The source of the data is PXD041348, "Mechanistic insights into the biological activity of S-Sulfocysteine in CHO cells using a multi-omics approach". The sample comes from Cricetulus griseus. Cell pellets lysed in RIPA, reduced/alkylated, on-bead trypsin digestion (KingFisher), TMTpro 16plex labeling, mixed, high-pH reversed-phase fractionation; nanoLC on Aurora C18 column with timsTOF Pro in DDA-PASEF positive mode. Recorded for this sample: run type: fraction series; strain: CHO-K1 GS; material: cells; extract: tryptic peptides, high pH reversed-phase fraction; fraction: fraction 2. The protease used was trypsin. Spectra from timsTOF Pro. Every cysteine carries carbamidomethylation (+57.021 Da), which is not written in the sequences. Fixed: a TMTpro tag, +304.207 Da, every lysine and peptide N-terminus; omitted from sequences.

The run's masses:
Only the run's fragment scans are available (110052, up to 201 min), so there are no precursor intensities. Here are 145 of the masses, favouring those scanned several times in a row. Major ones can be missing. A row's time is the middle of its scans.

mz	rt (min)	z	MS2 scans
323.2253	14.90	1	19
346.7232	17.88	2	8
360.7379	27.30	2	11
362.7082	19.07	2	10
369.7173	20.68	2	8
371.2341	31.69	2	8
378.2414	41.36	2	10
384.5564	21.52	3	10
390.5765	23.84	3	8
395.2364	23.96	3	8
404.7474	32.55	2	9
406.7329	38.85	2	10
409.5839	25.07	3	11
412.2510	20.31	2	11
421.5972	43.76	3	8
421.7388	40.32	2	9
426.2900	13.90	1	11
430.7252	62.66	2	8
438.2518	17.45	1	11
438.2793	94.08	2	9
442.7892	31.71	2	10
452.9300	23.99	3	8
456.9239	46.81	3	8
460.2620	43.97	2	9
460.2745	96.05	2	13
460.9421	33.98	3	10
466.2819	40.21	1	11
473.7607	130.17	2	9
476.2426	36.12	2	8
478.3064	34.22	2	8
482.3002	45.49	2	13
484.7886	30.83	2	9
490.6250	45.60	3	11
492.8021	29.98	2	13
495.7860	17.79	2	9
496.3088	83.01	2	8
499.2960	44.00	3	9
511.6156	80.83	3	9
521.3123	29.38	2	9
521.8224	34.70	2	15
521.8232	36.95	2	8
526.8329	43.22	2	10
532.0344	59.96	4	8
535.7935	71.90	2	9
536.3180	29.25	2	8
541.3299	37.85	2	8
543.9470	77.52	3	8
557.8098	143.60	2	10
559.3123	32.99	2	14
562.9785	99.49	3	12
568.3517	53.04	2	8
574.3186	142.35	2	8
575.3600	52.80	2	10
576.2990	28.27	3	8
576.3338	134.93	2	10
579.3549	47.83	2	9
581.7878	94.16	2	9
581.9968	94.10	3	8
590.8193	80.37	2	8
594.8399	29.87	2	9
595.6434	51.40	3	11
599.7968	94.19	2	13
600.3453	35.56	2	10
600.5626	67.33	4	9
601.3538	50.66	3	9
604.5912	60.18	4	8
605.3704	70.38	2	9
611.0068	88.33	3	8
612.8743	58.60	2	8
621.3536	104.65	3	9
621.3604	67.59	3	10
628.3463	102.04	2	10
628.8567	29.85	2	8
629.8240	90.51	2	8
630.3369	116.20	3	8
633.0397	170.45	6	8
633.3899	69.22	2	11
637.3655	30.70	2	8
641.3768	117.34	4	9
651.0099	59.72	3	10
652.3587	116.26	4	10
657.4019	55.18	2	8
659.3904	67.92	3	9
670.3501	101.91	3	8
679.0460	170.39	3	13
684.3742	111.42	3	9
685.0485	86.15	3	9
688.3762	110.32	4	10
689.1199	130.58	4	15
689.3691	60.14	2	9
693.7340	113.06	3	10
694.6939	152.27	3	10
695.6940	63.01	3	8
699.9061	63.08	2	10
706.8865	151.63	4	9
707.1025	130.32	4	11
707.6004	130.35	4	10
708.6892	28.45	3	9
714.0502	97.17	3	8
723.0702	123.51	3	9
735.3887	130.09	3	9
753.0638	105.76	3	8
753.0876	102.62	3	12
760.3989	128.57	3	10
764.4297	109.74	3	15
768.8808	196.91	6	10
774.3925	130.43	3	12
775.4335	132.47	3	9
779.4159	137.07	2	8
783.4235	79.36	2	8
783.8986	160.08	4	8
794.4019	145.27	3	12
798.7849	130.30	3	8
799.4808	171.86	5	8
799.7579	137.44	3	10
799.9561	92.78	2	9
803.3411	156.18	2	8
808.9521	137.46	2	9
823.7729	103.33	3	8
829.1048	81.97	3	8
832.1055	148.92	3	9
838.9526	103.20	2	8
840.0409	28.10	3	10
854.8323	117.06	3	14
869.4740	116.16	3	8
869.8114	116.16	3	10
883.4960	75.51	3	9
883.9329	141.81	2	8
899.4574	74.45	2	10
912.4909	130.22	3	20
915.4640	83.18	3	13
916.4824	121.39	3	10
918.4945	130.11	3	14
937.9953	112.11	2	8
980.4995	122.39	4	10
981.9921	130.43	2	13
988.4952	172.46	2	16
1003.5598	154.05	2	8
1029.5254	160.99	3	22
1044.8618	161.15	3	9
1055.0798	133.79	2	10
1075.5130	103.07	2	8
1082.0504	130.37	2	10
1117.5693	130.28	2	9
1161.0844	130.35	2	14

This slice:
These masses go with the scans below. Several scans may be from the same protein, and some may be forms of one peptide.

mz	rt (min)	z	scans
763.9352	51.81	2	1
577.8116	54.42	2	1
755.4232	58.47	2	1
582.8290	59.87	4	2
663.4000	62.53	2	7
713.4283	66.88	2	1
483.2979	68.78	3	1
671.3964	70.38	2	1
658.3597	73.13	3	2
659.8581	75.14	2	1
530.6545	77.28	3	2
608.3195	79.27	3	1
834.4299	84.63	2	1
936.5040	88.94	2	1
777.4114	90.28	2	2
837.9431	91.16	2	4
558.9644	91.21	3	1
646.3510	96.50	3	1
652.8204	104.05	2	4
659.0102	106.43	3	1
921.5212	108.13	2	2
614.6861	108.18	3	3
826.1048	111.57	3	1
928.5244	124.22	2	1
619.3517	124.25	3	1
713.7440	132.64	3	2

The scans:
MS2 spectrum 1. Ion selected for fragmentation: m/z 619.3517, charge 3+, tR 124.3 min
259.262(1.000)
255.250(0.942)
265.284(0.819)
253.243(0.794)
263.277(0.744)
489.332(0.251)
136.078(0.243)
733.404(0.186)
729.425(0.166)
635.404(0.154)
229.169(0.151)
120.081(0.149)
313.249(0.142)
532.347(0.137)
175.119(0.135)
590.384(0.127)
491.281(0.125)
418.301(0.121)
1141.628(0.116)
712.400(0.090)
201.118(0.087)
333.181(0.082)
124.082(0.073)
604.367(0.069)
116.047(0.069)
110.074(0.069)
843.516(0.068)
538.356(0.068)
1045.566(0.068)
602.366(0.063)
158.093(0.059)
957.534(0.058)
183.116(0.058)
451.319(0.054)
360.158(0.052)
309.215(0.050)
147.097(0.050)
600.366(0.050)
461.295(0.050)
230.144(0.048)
Peptide matches:
1. LAEPPSDIQEIALR 90%
Ions assigned: [(158.093, "y1-NH3"), (175.119, "y1"), (418.301, "b1"), (489.332, "b2"), (590.384, "a3"), (600.366, "b3-H2O"), (712.400, "y6-NH3"), (729.425, "y6"), (957.534, "y8"), (1141.628, "y10")]

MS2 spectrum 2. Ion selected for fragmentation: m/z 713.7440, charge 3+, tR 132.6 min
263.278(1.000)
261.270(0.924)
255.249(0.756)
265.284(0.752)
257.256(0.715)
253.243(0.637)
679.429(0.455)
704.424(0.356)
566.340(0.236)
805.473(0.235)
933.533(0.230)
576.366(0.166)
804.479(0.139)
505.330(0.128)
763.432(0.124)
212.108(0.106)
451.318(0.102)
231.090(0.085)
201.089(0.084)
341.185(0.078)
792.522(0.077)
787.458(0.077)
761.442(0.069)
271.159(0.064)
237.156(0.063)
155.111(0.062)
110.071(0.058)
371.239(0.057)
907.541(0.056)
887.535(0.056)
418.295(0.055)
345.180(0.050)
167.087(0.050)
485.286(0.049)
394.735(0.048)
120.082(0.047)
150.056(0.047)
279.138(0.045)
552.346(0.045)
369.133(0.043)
Peptide matches:
1. LSAQTQVAEDILDK 99%
Ions assigned: [(418.295, "b1"), (451.318, "y1"), (505.330, "b2"), (566.340, "y2"), (576.366, "b3"), (679.429, "y3"), (704.424, "b4"), (787.458, "b5-H2O"), (792.522, "y4"), (805.473, "b5"), (907.541, "y5"), (933.533, "b6")]

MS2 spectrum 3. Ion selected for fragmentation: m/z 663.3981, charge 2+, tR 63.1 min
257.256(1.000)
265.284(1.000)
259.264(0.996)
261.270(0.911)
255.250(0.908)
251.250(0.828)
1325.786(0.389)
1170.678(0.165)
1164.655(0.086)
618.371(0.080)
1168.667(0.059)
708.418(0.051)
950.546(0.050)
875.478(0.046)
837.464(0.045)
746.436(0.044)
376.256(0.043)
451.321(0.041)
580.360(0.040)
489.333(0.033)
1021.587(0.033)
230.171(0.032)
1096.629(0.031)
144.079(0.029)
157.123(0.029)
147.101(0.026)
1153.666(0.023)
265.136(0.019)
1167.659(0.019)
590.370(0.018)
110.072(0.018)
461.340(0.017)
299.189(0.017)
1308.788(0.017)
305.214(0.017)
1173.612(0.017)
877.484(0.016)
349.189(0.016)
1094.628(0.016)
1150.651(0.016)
Peptide matches:
1. ALEAGEK 65%
Ions assigned: [(305.214, "whole tag"), (376.256, "b1"), (451.321, "y1"), (461.340, "a2"), (489.333, "b2"), (580.360, "y2"), (618.371, "b3"), (708.418, "y4"), (746.436, "b5"), (837.464, "y5"), (875.478, "b6"), (950.546, "y6"), (1325.786, "precursor")]

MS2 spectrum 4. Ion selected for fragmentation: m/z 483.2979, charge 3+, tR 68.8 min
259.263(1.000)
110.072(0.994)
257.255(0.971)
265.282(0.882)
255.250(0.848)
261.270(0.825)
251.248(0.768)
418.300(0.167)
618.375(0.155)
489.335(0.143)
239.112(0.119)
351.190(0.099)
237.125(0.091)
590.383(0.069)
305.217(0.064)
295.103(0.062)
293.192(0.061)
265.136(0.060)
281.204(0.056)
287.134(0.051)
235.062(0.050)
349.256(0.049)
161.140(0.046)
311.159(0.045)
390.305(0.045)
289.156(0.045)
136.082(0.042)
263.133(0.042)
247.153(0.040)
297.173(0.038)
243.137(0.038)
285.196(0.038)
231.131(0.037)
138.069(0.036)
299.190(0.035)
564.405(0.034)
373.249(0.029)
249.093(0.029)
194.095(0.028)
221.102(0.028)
Peptide matches:
1. IAEHELK 90%
Ions assigned: [(110.072, "H immonium"), (305.217, "whole tag"), (390.305, "a1"), (418.300, "b1"), (489.335, "b2"), (564.405, "y2"), (590.383, "a3"), (618.375, "b3")]

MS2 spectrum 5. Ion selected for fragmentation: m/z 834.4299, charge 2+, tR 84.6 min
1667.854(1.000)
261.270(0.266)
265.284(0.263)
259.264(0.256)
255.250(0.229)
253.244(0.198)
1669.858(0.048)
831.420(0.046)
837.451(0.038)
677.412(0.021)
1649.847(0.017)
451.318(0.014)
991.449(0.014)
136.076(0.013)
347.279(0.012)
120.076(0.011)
Peptide matches:
1. TFYDCPEK 90%
Ions assigned: [(136.076, "Y immonium"), (451.318, "y1"), (677.412, "y3"), (831.420, "b4"), (837.451, "y4"), (991.449, "b5"), (1667.854, "precursor")]

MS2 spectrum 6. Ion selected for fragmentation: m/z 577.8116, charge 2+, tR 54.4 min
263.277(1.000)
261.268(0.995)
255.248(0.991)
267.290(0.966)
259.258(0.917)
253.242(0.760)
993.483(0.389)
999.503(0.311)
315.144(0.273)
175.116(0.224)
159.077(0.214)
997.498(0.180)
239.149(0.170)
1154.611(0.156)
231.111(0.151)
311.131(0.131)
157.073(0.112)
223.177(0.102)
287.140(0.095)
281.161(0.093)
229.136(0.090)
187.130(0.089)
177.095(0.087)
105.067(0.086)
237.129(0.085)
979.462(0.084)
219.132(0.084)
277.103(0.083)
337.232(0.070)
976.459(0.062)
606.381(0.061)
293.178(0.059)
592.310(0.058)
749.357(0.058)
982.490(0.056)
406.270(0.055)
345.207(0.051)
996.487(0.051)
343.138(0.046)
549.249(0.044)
Peptide matches:
1. TLSCVDR 90%
Ions assigned: [(175.116, "y1"), (406.270, "b1"), (549.249, "y4"), (606.381, "b3"), (749.357, "y6")]

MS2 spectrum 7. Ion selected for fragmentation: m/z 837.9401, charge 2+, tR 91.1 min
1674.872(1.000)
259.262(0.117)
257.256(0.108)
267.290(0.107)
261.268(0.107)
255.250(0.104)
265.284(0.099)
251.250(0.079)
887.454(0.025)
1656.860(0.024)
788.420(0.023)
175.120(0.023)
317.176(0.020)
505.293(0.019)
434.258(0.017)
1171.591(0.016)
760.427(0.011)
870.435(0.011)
Peptide matches:
1. EAPWPSAQSEIR 90%
Ions assigned: [(175.120, "y1"), (434.258, "b1"), (505.293, "b2"), (760.427, "a4"), (788.420, "b4"), (870.435, "y8-NH3"), (887.454, "y8"), (1171.591, "b8"), (1674.872, "precursor")]

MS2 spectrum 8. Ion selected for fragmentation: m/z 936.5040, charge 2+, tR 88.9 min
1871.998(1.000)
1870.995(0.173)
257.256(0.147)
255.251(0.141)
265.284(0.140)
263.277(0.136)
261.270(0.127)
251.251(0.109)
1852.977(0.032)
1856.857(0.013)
Peptide matches:
1. VQEMVESNEAK 60%
Ions assigned: [(1871.998, "precursor")]

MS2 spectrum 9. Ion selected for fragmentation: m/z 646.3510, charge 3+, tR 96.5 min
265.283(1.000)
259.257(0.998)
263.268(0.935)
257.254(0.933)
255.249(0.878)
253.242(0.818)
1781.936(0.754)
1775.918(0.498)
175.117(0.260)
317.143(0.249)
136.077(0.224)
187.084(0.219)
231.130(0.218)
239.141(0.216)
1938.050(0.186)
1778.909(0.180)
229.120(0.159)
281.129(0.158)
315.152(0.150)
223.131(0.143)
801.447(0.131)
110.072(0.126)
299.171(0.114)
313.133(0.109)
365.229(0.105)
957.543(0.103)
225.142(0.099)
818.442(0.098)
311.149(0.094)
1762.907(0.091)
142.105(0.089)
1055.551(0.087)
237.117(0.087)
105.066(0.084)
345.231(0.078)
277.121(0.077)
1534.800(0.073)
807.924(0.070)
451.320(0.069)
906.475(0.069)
Peptide matches:
1. TLSCVDRLEVGEVR 90%
Ions assigned: [(175.117, "y1"), (801.447, "y7"), (957.543, "y8"), (1055.551, "y9-NH3"), (1534.800, "b11"), (1762.907, "b13")]

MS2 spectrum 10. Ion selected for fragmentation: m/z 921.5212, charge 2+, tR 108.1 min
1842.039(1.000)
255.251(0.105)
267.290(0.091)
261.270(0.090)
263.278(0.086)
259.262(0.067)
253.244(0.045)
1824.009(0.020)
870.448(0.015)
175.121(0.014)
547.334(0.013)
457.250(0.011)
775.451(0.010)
Peptide matches:
1. LELDGQQVVVPQGR 90%
Ions assigned: [(175.121, "y1"), (457.250, "y4"), (547.334, "b2"), (775.451, "b4"), (1842.039, "precursor")]

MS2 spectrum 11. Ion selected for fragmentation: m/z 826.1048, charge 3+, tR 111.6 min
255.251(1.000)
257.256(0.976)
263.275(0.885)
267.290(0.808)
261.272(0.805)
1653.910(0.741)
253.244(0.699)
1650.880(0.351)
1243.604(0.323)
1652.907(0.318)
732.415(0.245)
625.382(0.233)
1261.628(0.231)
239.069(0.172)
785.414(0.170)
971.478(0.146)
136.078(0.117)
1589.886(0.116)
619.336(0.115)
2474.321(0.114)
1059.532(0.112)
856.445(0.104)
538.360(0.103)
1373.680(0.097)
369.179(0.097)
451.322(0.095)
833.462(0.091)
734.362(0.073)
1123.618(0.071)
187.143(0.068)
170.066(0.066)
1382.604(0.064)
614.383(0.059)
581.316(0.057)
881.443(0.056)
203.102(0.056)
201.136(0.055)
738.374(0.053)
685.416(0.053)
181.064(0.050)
Peptide matches:
1. QEGLTEDTTLLDACSSK 90%
Ions assigned: [(451.322, "y1"), (538.360, "y2"), (619.336, "b3"), (625.382, "y3"), (732.415, "b4"), (785.414, "y4"), (833.462, "b5"), (856.445, "y5"), (971.478, "y6"), (1059.532, "b7-H2O"), (1261.628, "b9-H2O")]

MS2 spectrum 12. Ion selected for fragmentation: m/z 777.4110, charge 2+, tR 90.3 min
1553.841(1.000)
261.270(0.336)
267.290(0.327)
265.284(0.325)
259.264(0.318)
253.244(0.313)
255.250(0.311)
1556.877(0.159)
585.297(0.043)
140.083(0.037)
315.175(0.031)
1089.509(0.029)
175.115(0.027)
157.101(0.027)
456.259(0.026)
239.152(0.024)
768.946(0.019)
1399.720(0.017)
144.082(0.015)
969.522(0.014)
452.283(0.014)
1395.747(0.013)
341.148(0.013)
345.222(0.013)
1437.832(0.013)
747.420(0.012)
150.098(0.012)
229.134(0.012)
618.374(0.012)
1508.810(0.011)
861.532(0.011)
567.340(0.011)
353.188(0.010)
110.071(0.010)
Peptide matches:
1. FSTLTDEPSPR 90%
Ions assigned: [(452.283, "b1"), (456.259, "y4"), (585.297, "y5"), (969.522, "b6")]

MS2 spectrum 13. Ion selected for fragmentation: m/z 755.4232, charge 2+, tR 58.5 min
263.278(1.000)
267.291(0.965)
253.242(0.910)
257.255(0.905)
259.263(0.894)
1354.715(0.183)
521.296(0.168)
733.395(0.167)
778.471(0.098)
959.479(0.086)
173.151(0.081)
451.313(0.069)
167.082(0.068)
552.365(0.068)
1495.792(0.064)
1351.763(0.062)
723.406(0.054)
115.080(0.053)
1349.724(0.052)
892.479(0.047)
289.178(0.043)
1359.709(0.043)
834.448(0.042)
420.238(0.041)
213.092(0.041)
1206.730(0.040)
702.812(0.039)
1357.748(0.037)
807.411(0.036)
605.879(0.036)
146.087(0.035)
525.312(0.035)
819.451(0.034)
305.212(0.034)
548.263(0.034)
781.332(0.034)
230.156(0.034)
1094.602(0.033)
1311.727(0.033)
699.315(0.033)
Peptide matches:
1. DTPNPETK 90%
Ions assigned: [(305.212, "whole tag"), (420.238, "b1"), (451.313, "y1"), (521.296, "b2"), (552.365, "y2"), (778.471, "y4")]

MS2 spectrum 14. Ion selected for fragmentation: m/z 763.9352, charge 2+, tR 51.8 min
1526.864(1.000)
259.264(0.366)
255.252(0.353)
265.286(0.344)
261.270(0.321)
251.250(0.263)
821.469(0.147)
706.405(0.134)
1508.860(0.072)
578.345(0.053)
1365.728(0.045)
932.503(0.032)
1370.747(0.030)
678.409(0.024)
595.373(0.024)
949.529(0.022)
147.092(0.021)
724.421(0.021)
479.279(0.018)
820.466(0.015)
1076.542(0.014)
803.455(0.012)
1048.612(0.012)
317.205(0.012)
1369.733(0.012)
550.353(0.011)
Peptide matches:
1. SSVQPEGSK 90%
Ions assigned: [(479.279, "b2"), (550.353, "a3"), (578.345, "b3"), (595.373, "y3"), (678.409, "a4"), (706.405, "b4"), (724.421, "y4"), (803.455, "b5"), (821.469, "y5"), (932.503, "b6"), (949.529, "y6"), (1076.542, "b8"), (1526.864, "precursor")]

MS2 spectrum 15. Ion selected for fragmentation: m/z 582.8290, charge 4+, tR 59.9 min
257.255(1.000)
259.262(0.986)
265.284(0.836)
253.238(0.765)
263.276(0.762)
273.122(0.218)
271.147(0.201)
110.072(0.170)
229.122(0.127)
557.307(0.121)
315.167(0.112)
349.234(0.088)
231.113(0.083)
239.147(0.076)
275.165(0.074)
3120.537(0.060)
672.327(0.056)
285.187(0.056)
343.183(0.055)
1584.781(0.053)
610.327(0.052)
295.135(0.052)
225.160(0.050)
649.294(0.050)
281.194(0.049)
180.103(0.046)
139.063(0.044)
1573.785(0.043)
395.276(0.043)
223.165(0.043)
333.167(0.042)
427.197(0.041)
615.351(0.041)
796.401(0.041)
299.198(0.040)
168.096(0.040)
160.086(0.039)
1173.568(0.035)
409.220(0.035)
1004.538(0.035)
Peptide matches:
1. QEKDKDDLGPDR 80%
Ions assigned: [(273.122, "y2-NH3"), (427.197, "y4-NH3"), (557.307, "y5"), (610.327, "y8 2+"), (672.327, "y6")]

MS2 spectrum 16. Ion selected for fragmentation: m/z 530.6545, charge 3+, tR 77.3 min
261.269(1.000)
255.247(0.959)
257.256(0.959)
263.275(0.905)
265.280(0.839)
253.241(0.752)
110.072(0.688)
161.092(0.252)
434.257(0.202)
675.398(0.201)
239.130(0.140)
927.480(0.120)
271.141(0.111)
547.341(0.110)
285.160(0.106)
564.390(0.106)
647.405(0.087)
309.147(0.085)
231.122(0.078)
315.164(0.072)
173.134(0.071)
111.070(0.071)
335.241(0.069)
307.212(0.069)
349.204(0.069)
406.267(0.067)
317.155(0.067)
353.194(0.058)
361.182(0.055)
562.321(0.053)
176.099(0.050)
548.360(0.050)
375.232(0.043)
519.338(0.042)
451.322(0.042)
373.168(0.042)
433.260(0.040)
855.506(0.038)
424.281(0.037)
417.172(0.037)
Peptide matches:
1. ELQHDVLK 98%
Ions assigned: [(110.072, "H immonium"), (406.267, "a1"), (434.257, "b1"), (451.322, "y1"), (519.338, "a2"), (547.341, "b2"), (647.405, "a3"), (675.398, "b3"), (927.480, "b5")]

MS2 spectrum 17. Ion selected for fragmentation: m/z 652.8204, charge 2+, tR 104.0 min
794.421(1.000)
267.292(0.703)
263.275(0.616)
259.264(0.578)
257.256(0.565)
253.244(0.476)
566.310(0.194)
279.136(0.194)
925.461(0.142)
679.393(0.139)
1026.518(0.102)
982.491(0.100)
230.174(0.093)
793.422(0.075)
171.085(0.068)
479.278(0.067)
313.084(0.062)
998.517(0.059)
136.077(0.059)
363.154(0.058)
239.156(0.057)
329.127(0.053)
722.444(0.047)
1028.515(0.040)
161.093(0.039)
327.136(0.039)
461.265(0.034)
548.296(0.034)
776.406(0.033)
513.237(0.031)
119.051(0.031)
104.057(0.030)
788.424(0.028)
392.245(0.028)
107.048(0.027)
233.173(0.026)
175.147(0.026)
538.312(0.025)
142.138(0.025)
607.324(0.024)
Peptide matches:
1. SSSLDMTPY 99%
Ions assigned: [(136.077, "Y immonium"), (279.136, "y2"), (392.245, "b1"), (461.265, "b2-H2O"), (479.278, "b2"), (538.312, "a3"), (548.296, "b3-H2O"), (566.310, "b3"), (679.393, "b4"), (776.406, "b5-H2O"), (794.421, "b5"), (925.461, "b6"), (998.517, "a7"), (1026.518, "b7")]

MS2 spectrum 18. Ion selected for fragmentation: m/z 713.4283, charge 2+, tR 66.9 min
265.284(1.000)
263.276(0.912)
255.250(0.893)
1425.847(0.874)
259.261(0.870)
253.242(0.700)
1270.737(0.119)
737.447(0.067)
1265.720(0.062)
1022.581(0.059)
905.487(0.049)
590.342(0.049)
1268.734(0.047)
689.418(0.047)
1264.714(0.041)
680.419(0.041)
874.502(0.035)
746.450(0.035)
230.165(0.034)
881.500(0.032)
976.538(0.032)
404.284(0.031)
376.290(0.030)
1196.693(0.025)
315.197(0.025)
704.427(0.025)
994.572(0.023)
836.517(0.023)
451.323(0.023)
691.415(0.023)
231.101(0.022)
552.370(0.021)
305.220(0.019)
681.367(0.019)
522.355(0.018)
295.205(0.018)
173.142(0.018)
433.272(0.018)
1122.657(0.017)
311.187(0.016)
Peptide matches:
1. VGEVGQTK 90%
Ions assigned: [(376.290, "a1"), (404.284, "b1"), (451.323, "y1"), (552.370, "y2"), (590.342, "b3"), (680.419, "y3"), (689.418, "b4"), (704.427, "precursor-H2O 2+"), (737.447, "y4"), (746.450, "b5"), (836.517, "y5"), (874.502, "b6"), (1022.581, "y7")]

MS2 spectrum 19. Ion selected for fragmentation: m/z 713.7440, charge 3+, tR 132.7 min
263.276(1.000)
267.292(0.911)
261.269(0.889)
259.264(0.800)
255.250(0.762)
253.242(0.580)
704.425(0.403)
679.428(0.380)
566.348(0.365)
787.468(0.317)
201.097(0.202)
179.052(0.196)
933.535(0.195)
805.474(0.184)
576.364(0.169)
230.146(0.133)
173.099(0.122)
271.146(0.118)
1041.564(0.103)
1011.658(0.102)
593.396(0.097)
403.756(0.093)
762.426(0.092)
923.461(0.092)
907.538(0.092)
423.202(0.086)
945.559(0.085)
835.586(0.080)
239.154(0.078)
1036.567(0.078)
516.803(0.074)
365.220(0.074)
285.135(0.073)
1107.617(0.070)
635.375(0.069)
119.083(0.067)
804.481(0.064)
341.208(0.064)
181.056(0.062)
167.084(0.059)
The same precursor as scan 2 and at about the same time. Recurring here: scan 2's b3, b4, b5, b6, y2, y3 and y5.
Peptide matches:
1. LSAQTQVAEDILDK 99%
Ions assigned: [(566.348, "y2"), (576.364, "b3"), (679.428, "y3"), (704.425, "b4"), (787.468, "b5-H2O"), (805.474, "b5"), (907.538, "y5"), (933.535, "b6"), (1036.567, "y6"), (1107.617, "y7")]

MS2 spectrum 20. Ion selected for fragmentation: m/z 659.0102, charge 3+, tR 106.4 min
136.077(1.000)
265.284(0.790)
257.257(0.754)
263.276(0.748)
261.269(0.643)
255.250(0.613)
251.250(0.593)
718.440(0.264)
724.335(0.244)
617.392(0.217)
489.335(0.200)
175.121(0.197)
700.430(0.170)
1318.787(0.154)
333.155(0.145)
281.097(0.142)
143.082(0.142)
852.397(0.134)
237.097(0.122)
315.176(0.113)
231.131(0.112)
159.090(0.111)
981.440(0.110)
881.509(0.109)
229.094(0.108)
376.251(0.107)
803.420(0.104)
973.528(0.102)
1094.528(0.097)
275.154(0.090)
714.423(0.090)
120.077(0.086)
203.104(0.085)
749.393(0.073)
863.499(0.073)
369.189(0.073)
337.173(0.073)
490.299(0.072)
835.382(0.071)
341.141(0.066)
Peptide matches:
1. AIQTYLEQTGNNYR 99%
Ions assigned: [(136.077, "Y immonium"), (175.121, "y1"), (376.251, "b1"), (489.335, "b2"), (617.392, "b3"), (700.430, "b4-H2O"), (718.440, "b4"), (724.335, "y6"), (835.382, "y7-NH3"), (852.397, "y7"), (863.499, "b5-H2O"), (881.509, "b5"), (981.440, "y8"), (1094.528, "y9")]

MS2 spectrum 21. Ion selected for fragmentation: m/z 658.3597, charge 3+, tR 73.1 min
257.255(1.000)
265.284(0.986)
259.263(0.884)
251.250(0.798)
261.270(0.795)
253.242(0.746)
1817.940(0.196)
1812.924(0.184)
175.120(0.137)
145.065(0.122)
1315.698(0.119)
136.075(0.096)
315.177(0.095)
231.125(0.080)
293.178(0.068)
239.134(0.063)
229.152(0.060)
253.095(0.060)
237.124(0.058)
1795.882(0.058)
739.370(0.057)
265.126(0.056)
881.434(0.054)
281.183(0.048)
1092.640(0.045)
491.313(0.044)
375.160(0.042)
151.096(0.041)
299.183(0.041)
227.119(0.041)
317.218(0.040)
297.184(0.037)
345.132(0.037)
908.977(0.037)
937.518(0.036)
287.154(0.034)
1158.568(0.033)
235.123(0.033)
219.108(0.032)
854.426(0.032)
Peptide matches:
1. SVMSGDQLKEDR 90%
Ions assigned: [(175.120, "y1"), (491.313, "b2"), (881.434, "b6"), (1092.640, "y6")]

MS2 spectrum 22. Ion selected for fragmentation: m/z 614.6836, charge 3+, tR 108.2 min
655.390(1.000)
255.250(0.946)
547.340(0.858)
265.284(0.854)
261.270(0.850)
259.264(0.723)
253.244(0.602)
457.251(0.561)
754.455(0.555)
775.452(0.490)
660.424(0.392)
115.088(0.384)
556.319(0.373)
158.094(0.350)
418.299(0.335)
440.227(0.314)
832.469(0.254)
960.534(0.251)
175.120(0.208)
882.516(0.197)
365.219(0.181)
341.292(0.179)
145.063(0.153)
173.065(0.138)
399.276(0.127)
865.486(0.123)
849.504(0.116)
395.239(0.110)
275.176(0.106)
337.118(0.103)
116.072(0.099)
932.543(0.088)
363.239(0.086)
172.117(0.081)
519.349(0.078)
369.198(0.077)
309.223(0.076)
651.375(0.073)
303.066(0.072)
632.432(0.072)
The same neutral mass as scan 10, in a different charge state and at about the same time. The peaks in common include scan 10's b2, b4, y1 and y4.
Peptide matches:
1. LELDGQQVVVPQGR 99%
Ions assigned: [(158.094, "y1-NH3"), (175.120, "y1"), (418.299, "b1"), (440.227, "y4-NH3"), (457.251, "y4"), (519.349, "a2"), (547.340, "b2"), (556.319, "y5"), (632.432, "a3"), (655.390, "y6"), (660.424, "b3"), (754.455, "y7"), (775.452, "b4"), (832.469, "b5"), (865.486, "y8-NH3"), (882.516, "y8"), (960.534, "b6")]

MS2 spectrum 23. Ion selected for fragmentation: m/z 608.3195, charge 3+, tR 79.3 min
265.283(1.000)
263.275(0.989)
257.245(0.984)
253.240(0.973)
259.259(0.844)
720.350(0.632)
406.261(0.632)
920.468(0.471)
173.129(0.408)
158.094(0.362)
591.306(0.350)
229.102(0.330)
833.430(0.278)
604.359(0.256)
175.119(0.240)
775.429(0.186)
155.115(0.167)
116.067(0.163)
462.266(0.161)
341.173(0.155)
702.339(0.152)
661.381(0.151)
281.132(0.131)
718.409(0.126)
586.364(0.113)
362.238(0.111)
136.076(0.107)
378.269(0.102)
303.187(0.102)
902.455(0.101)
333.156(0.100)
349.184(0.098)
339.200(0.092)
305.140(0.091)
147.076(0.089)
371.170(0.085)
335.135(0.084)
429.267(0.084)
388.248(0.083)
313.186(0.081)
Peptide matches:
1. TPTGGGQSLEELSSR 99%
Ions assigned: [(158.094, "y1-NH3"), (175.119, "y1"), (349.184, "y3"), (378.269, "a1"), (406.261, "b1"), (462.266, "y4"), (591.306, "y5"), (604.359, "b3"), (661.381, "b4"), (702.339, "y6-H2O"), (718.409, "b5"), (720.350, "y6"), (775.429, "b6"), (833.430, "y7"), (902.455, "y8-H2O"), (920.468, "y8")]

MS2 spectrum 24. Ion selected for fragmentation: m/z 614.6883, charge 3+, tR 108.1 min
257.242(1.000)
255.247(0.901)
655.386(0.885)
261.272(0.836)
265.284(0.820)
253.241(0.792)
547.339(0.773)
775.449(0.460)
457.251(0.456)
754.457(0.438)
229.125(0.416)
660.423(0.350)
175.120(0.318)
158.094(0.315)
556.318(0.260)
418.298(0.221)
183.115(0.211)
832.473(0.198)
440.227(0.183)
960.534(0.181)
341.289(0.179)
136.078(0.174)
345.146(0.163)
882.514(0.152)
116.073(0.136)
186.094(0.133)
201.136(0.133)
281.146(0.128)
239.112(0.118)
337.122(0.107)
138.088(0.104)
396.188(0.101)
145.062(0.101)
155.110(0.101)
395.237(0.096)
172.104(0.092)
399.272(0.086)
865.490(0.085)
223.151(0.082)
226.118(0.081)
The same precursor as scan 22 and at about the same time. Shared peaks include scan 22's b5, b6, y1, y4, y5, y6, y7 and y8.
Peptide matches:
1. LELDGQQVVVPQGR 90%
Ions assigned: [(158.094, "y1-NH3"), (175.120, "y1"), (226.118, "internal-PQ"), (229.125, "y4 2+"), (418.298, "b1"), (440.227, "y4-NH3"), (457.251, "y4"), (547.339, "b2"), (556.318, "y5"), (655.386, "y6"), (660.423, "b3"), (754.457, "y7"), (775.449, "b4"), (832.473, "b5"), (865.490, "y8-NH3"), (882.514, "y8"), (960.534, "b6")]

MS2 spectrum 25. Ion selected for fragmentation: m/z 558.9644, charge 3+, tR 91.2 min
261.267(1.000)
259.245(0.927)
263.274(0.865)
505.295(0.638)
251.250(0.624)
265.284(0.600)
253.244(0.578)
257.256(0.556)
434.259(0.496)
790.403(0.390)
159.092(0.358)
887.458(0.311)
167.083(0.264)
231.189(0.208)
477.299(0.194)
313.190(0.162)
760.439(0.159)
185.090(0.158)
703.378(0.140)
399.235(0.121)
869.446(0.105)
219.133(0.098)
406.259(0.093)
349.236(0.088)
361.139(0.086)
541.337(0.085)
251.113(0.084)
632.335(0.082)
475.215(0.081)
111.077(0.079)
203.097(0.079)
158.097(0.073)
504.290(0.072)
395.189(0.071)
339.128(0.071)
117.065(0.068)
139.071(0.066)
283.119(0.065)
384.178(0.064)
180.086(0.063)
The same neutral mass as scan 7, in a different charge state and at about the same time. The peaks in common include scan 7's b1, b2 and y8.
Peptide matches:
1. EAPWPSAQSEIR 99%
Ions assigned: [(159.092, "W immonium"), (399.235, "y3-H2O"), (406.259, "a1"), (434.259, "b1"), (477.299, "a2"), (505.295, "b2"), (632.335, "y5"), (703.378, "y6"), (790.403, "y7"), (869.446, "y8-H2O"), (887.458, "y8")]

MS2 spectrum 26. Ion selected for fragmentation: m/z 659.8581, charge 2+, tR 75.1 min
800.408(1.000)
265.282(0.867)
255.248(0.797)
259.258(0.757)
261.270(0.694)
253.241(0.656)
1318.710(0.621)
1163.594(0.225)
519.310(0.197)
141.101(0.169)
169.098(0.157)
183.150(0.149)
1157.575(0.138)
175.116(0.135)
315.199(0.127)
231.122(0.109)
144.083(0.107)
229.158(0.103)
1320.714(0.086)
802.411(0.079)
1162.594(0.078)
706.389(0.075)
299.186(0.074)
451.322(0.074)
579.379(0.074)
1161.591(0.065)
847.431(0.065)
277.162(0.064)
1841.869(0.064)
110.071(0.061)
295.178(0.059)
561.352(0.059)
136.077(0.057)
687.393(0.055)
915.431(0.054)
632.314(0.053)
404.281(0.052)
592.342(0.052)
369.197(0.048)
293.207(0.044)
Peptide matches:
1. VDPACPLSR 99%
Ions assigned: [(175.116, "y1"), (404.281, "b1"), (519.310, "b2"), (632.314, "y5"), (687.393, "b4"), (800.408, "y7"), (847.431, "b5"), (915.431, "y8"), (1318.710, "precursor")]

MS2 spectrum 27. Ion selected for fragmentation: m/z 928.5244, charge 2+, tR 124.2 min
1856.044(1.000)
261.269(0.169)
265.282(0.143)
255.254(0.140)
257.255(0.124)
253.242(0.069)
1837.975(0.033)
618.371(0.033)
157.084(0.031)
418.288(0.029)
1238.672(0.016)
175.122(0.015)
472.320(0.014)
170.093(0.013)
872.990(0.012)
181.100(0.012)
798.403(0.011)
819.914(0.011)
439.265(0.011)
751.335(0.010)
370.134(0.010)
Peptide matches:
1. LAEPPSDIQEIALR 60%
Ions assigned: [(175.122, "y1"), (472.320, "y4"), (618.371, "b3"), (1238.672, "y11"), (1856.044, "precursor")]

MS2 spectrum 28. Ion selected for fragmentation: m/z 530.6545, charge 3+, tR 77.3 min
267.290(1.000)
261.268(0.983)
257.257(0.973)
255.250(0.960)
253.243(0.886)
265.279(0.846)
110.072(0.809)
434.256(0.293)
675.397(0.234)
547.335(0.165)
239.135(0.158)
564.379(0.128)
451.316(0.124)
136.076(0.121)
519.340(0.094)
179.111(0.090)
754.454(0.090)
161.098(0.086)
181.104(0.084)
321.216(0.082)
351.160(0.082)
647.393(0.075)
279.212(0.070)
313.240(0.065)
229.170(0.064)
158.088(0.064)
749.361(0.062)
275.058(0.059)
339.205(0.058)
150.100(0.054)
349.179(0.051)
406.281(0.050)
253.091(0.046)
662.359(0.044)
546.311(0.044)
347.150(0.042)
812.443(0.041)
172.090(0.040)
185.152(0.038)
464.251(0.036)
Same precursor as scan 16 and at about the same time. Recurring here: scan 16's b1, b2, b3 and y1.
Peptide matches:
1. ELQHDVLK 99%
Ions assigned: [(110.072, "H immonium"), (434.256, "b1"), (451.316, "y1"), (464.251, "b5 2+"), (519.340, "a2"), (547.335, "b2"), (647.393, "a3"), (675.397, "b3"), (812.443, "b4")]

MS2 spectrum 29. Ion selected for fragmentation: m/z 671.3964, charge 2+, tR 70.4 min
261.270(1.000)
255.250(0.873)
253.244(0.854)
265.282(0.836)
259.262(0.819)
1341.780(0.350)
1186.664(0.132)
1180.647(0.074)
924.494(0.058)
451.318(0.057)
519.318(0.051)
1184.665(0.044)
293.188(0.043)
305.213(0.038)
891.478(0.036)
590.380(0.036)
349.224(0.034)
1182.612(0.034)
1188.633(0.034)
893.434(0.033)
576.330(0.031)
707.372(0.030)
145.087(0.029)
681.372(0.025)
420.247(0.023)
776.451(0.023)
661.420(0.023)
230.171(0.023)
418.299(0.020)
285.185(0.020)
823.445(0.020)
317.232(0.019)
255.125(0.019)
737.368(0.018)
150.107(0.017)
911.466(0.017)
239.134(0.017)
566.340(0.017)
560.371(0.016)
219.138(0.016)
Peptide matches:
1. LTAADDK 90%
Ions assigned: [(305.213, "whole tag"), (418.299, "b1"), (451.318, "y1"), (566.340, "y2"), (590.380, "b3"), (661.420, "b4"), (681.372, "y3"), (776.451, "b5"), (823.445, "y5"), (891.478, "b6"), (924.494, "y6"), (1341.780, "precursor")]

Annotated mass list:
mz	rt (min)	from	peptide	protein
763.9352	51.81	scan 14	SSVQPEGSK	Parp3
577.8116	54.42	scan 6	TLSCVDR	Gapvd1
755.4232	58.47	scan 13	DTPNPETK	Syne2
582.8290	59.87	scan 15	QEKDKDDLGPDR (uncertain)	Gapvd1, if the peptide is right
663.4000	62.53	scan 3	ALEAGEK (uncertain)	Syne2, if the peptide is right
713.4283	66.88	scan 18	VGEVGQTK	Parp3
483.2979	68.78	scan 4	IAEHELK	Syne2
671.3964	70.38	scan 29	LTAADDK	Gapvd1
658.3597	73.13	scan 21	SVMSGDQLKEDR	Gapvd1
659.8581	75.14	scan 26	VDPACPLSR	Parp3
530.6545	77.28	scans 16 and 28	ELQHDVLK	Syne2
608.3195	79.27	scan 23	TPTGGGQSLEELSSR	Parp3
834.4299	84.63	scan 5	TFYDCPEK	Ndufb5
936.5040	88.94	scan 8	VQEMVESNEAK (uncertain)	Gapvd1, if the peptide is right
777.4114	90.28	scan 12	FSTLTDEPSPR	Gapvd1
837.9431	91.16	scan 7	EAPWPSAQSEIR	Gapvd1
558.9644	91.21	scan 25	EAPWPSAQSEIR	Gapvd1
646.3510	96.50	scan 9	TLSCVDRLEVGEVR	Gapvd1
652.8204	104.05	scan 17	SSSLDMTPY	Gapvd1
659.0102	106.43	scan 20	AIQTYLEQTGNNYR	Parp3
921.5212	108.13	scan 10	LELDGQQVVVPQGR	Parp3
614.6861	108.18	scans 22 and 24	LELDGQQVVVPQGR	Parp3
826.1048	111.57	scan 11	QEGLTEDTTLLDACSSK	Syne2
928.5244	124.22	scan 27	LAEPPSDIQEIALR (uncertain)	Syne2, if the peptide is right
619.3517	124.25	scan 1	LAEPPSDIQEIALR	Syne2
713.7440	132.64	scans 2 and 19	LSAQTQVAEDILDK	Gapvd1

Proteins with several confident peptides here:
- Scans 1, 4, 11, 13, 16 and 28: 5 peptides of Nesprin-2 (Syne2, A0A8C2MA03). These scans cover residues 250-256, 1416-1432, 5430-5437, 5767-5774 and 6599-6612 of its 6909 residues. Scans 3 and 27 may belong here too.
- Scans 2, 6, 7, 9, 12, 17, 19, 21, 25 and 29: 8 peptides of GTPase-activating protein and VPS9 domain-containing protein 1 (Gapvd1, A0A8C2QG51). These scans cover residues 290-303, 423-434, 452-460, 1036-1060, 1282-1288 and 1378-1389 of its 1485 residues. Scans 8 and 15 may belong here too.
- Scans 10, 14, 18, 20, 22, 23, 24 and 26: 6 peptides of Poly [ADP-ribose] polymerase (Parp3, G3H896). These scans cover residues 7-15, 46-54, 101-108, 236-250, 332-345 and 479-492 of its 527 residues.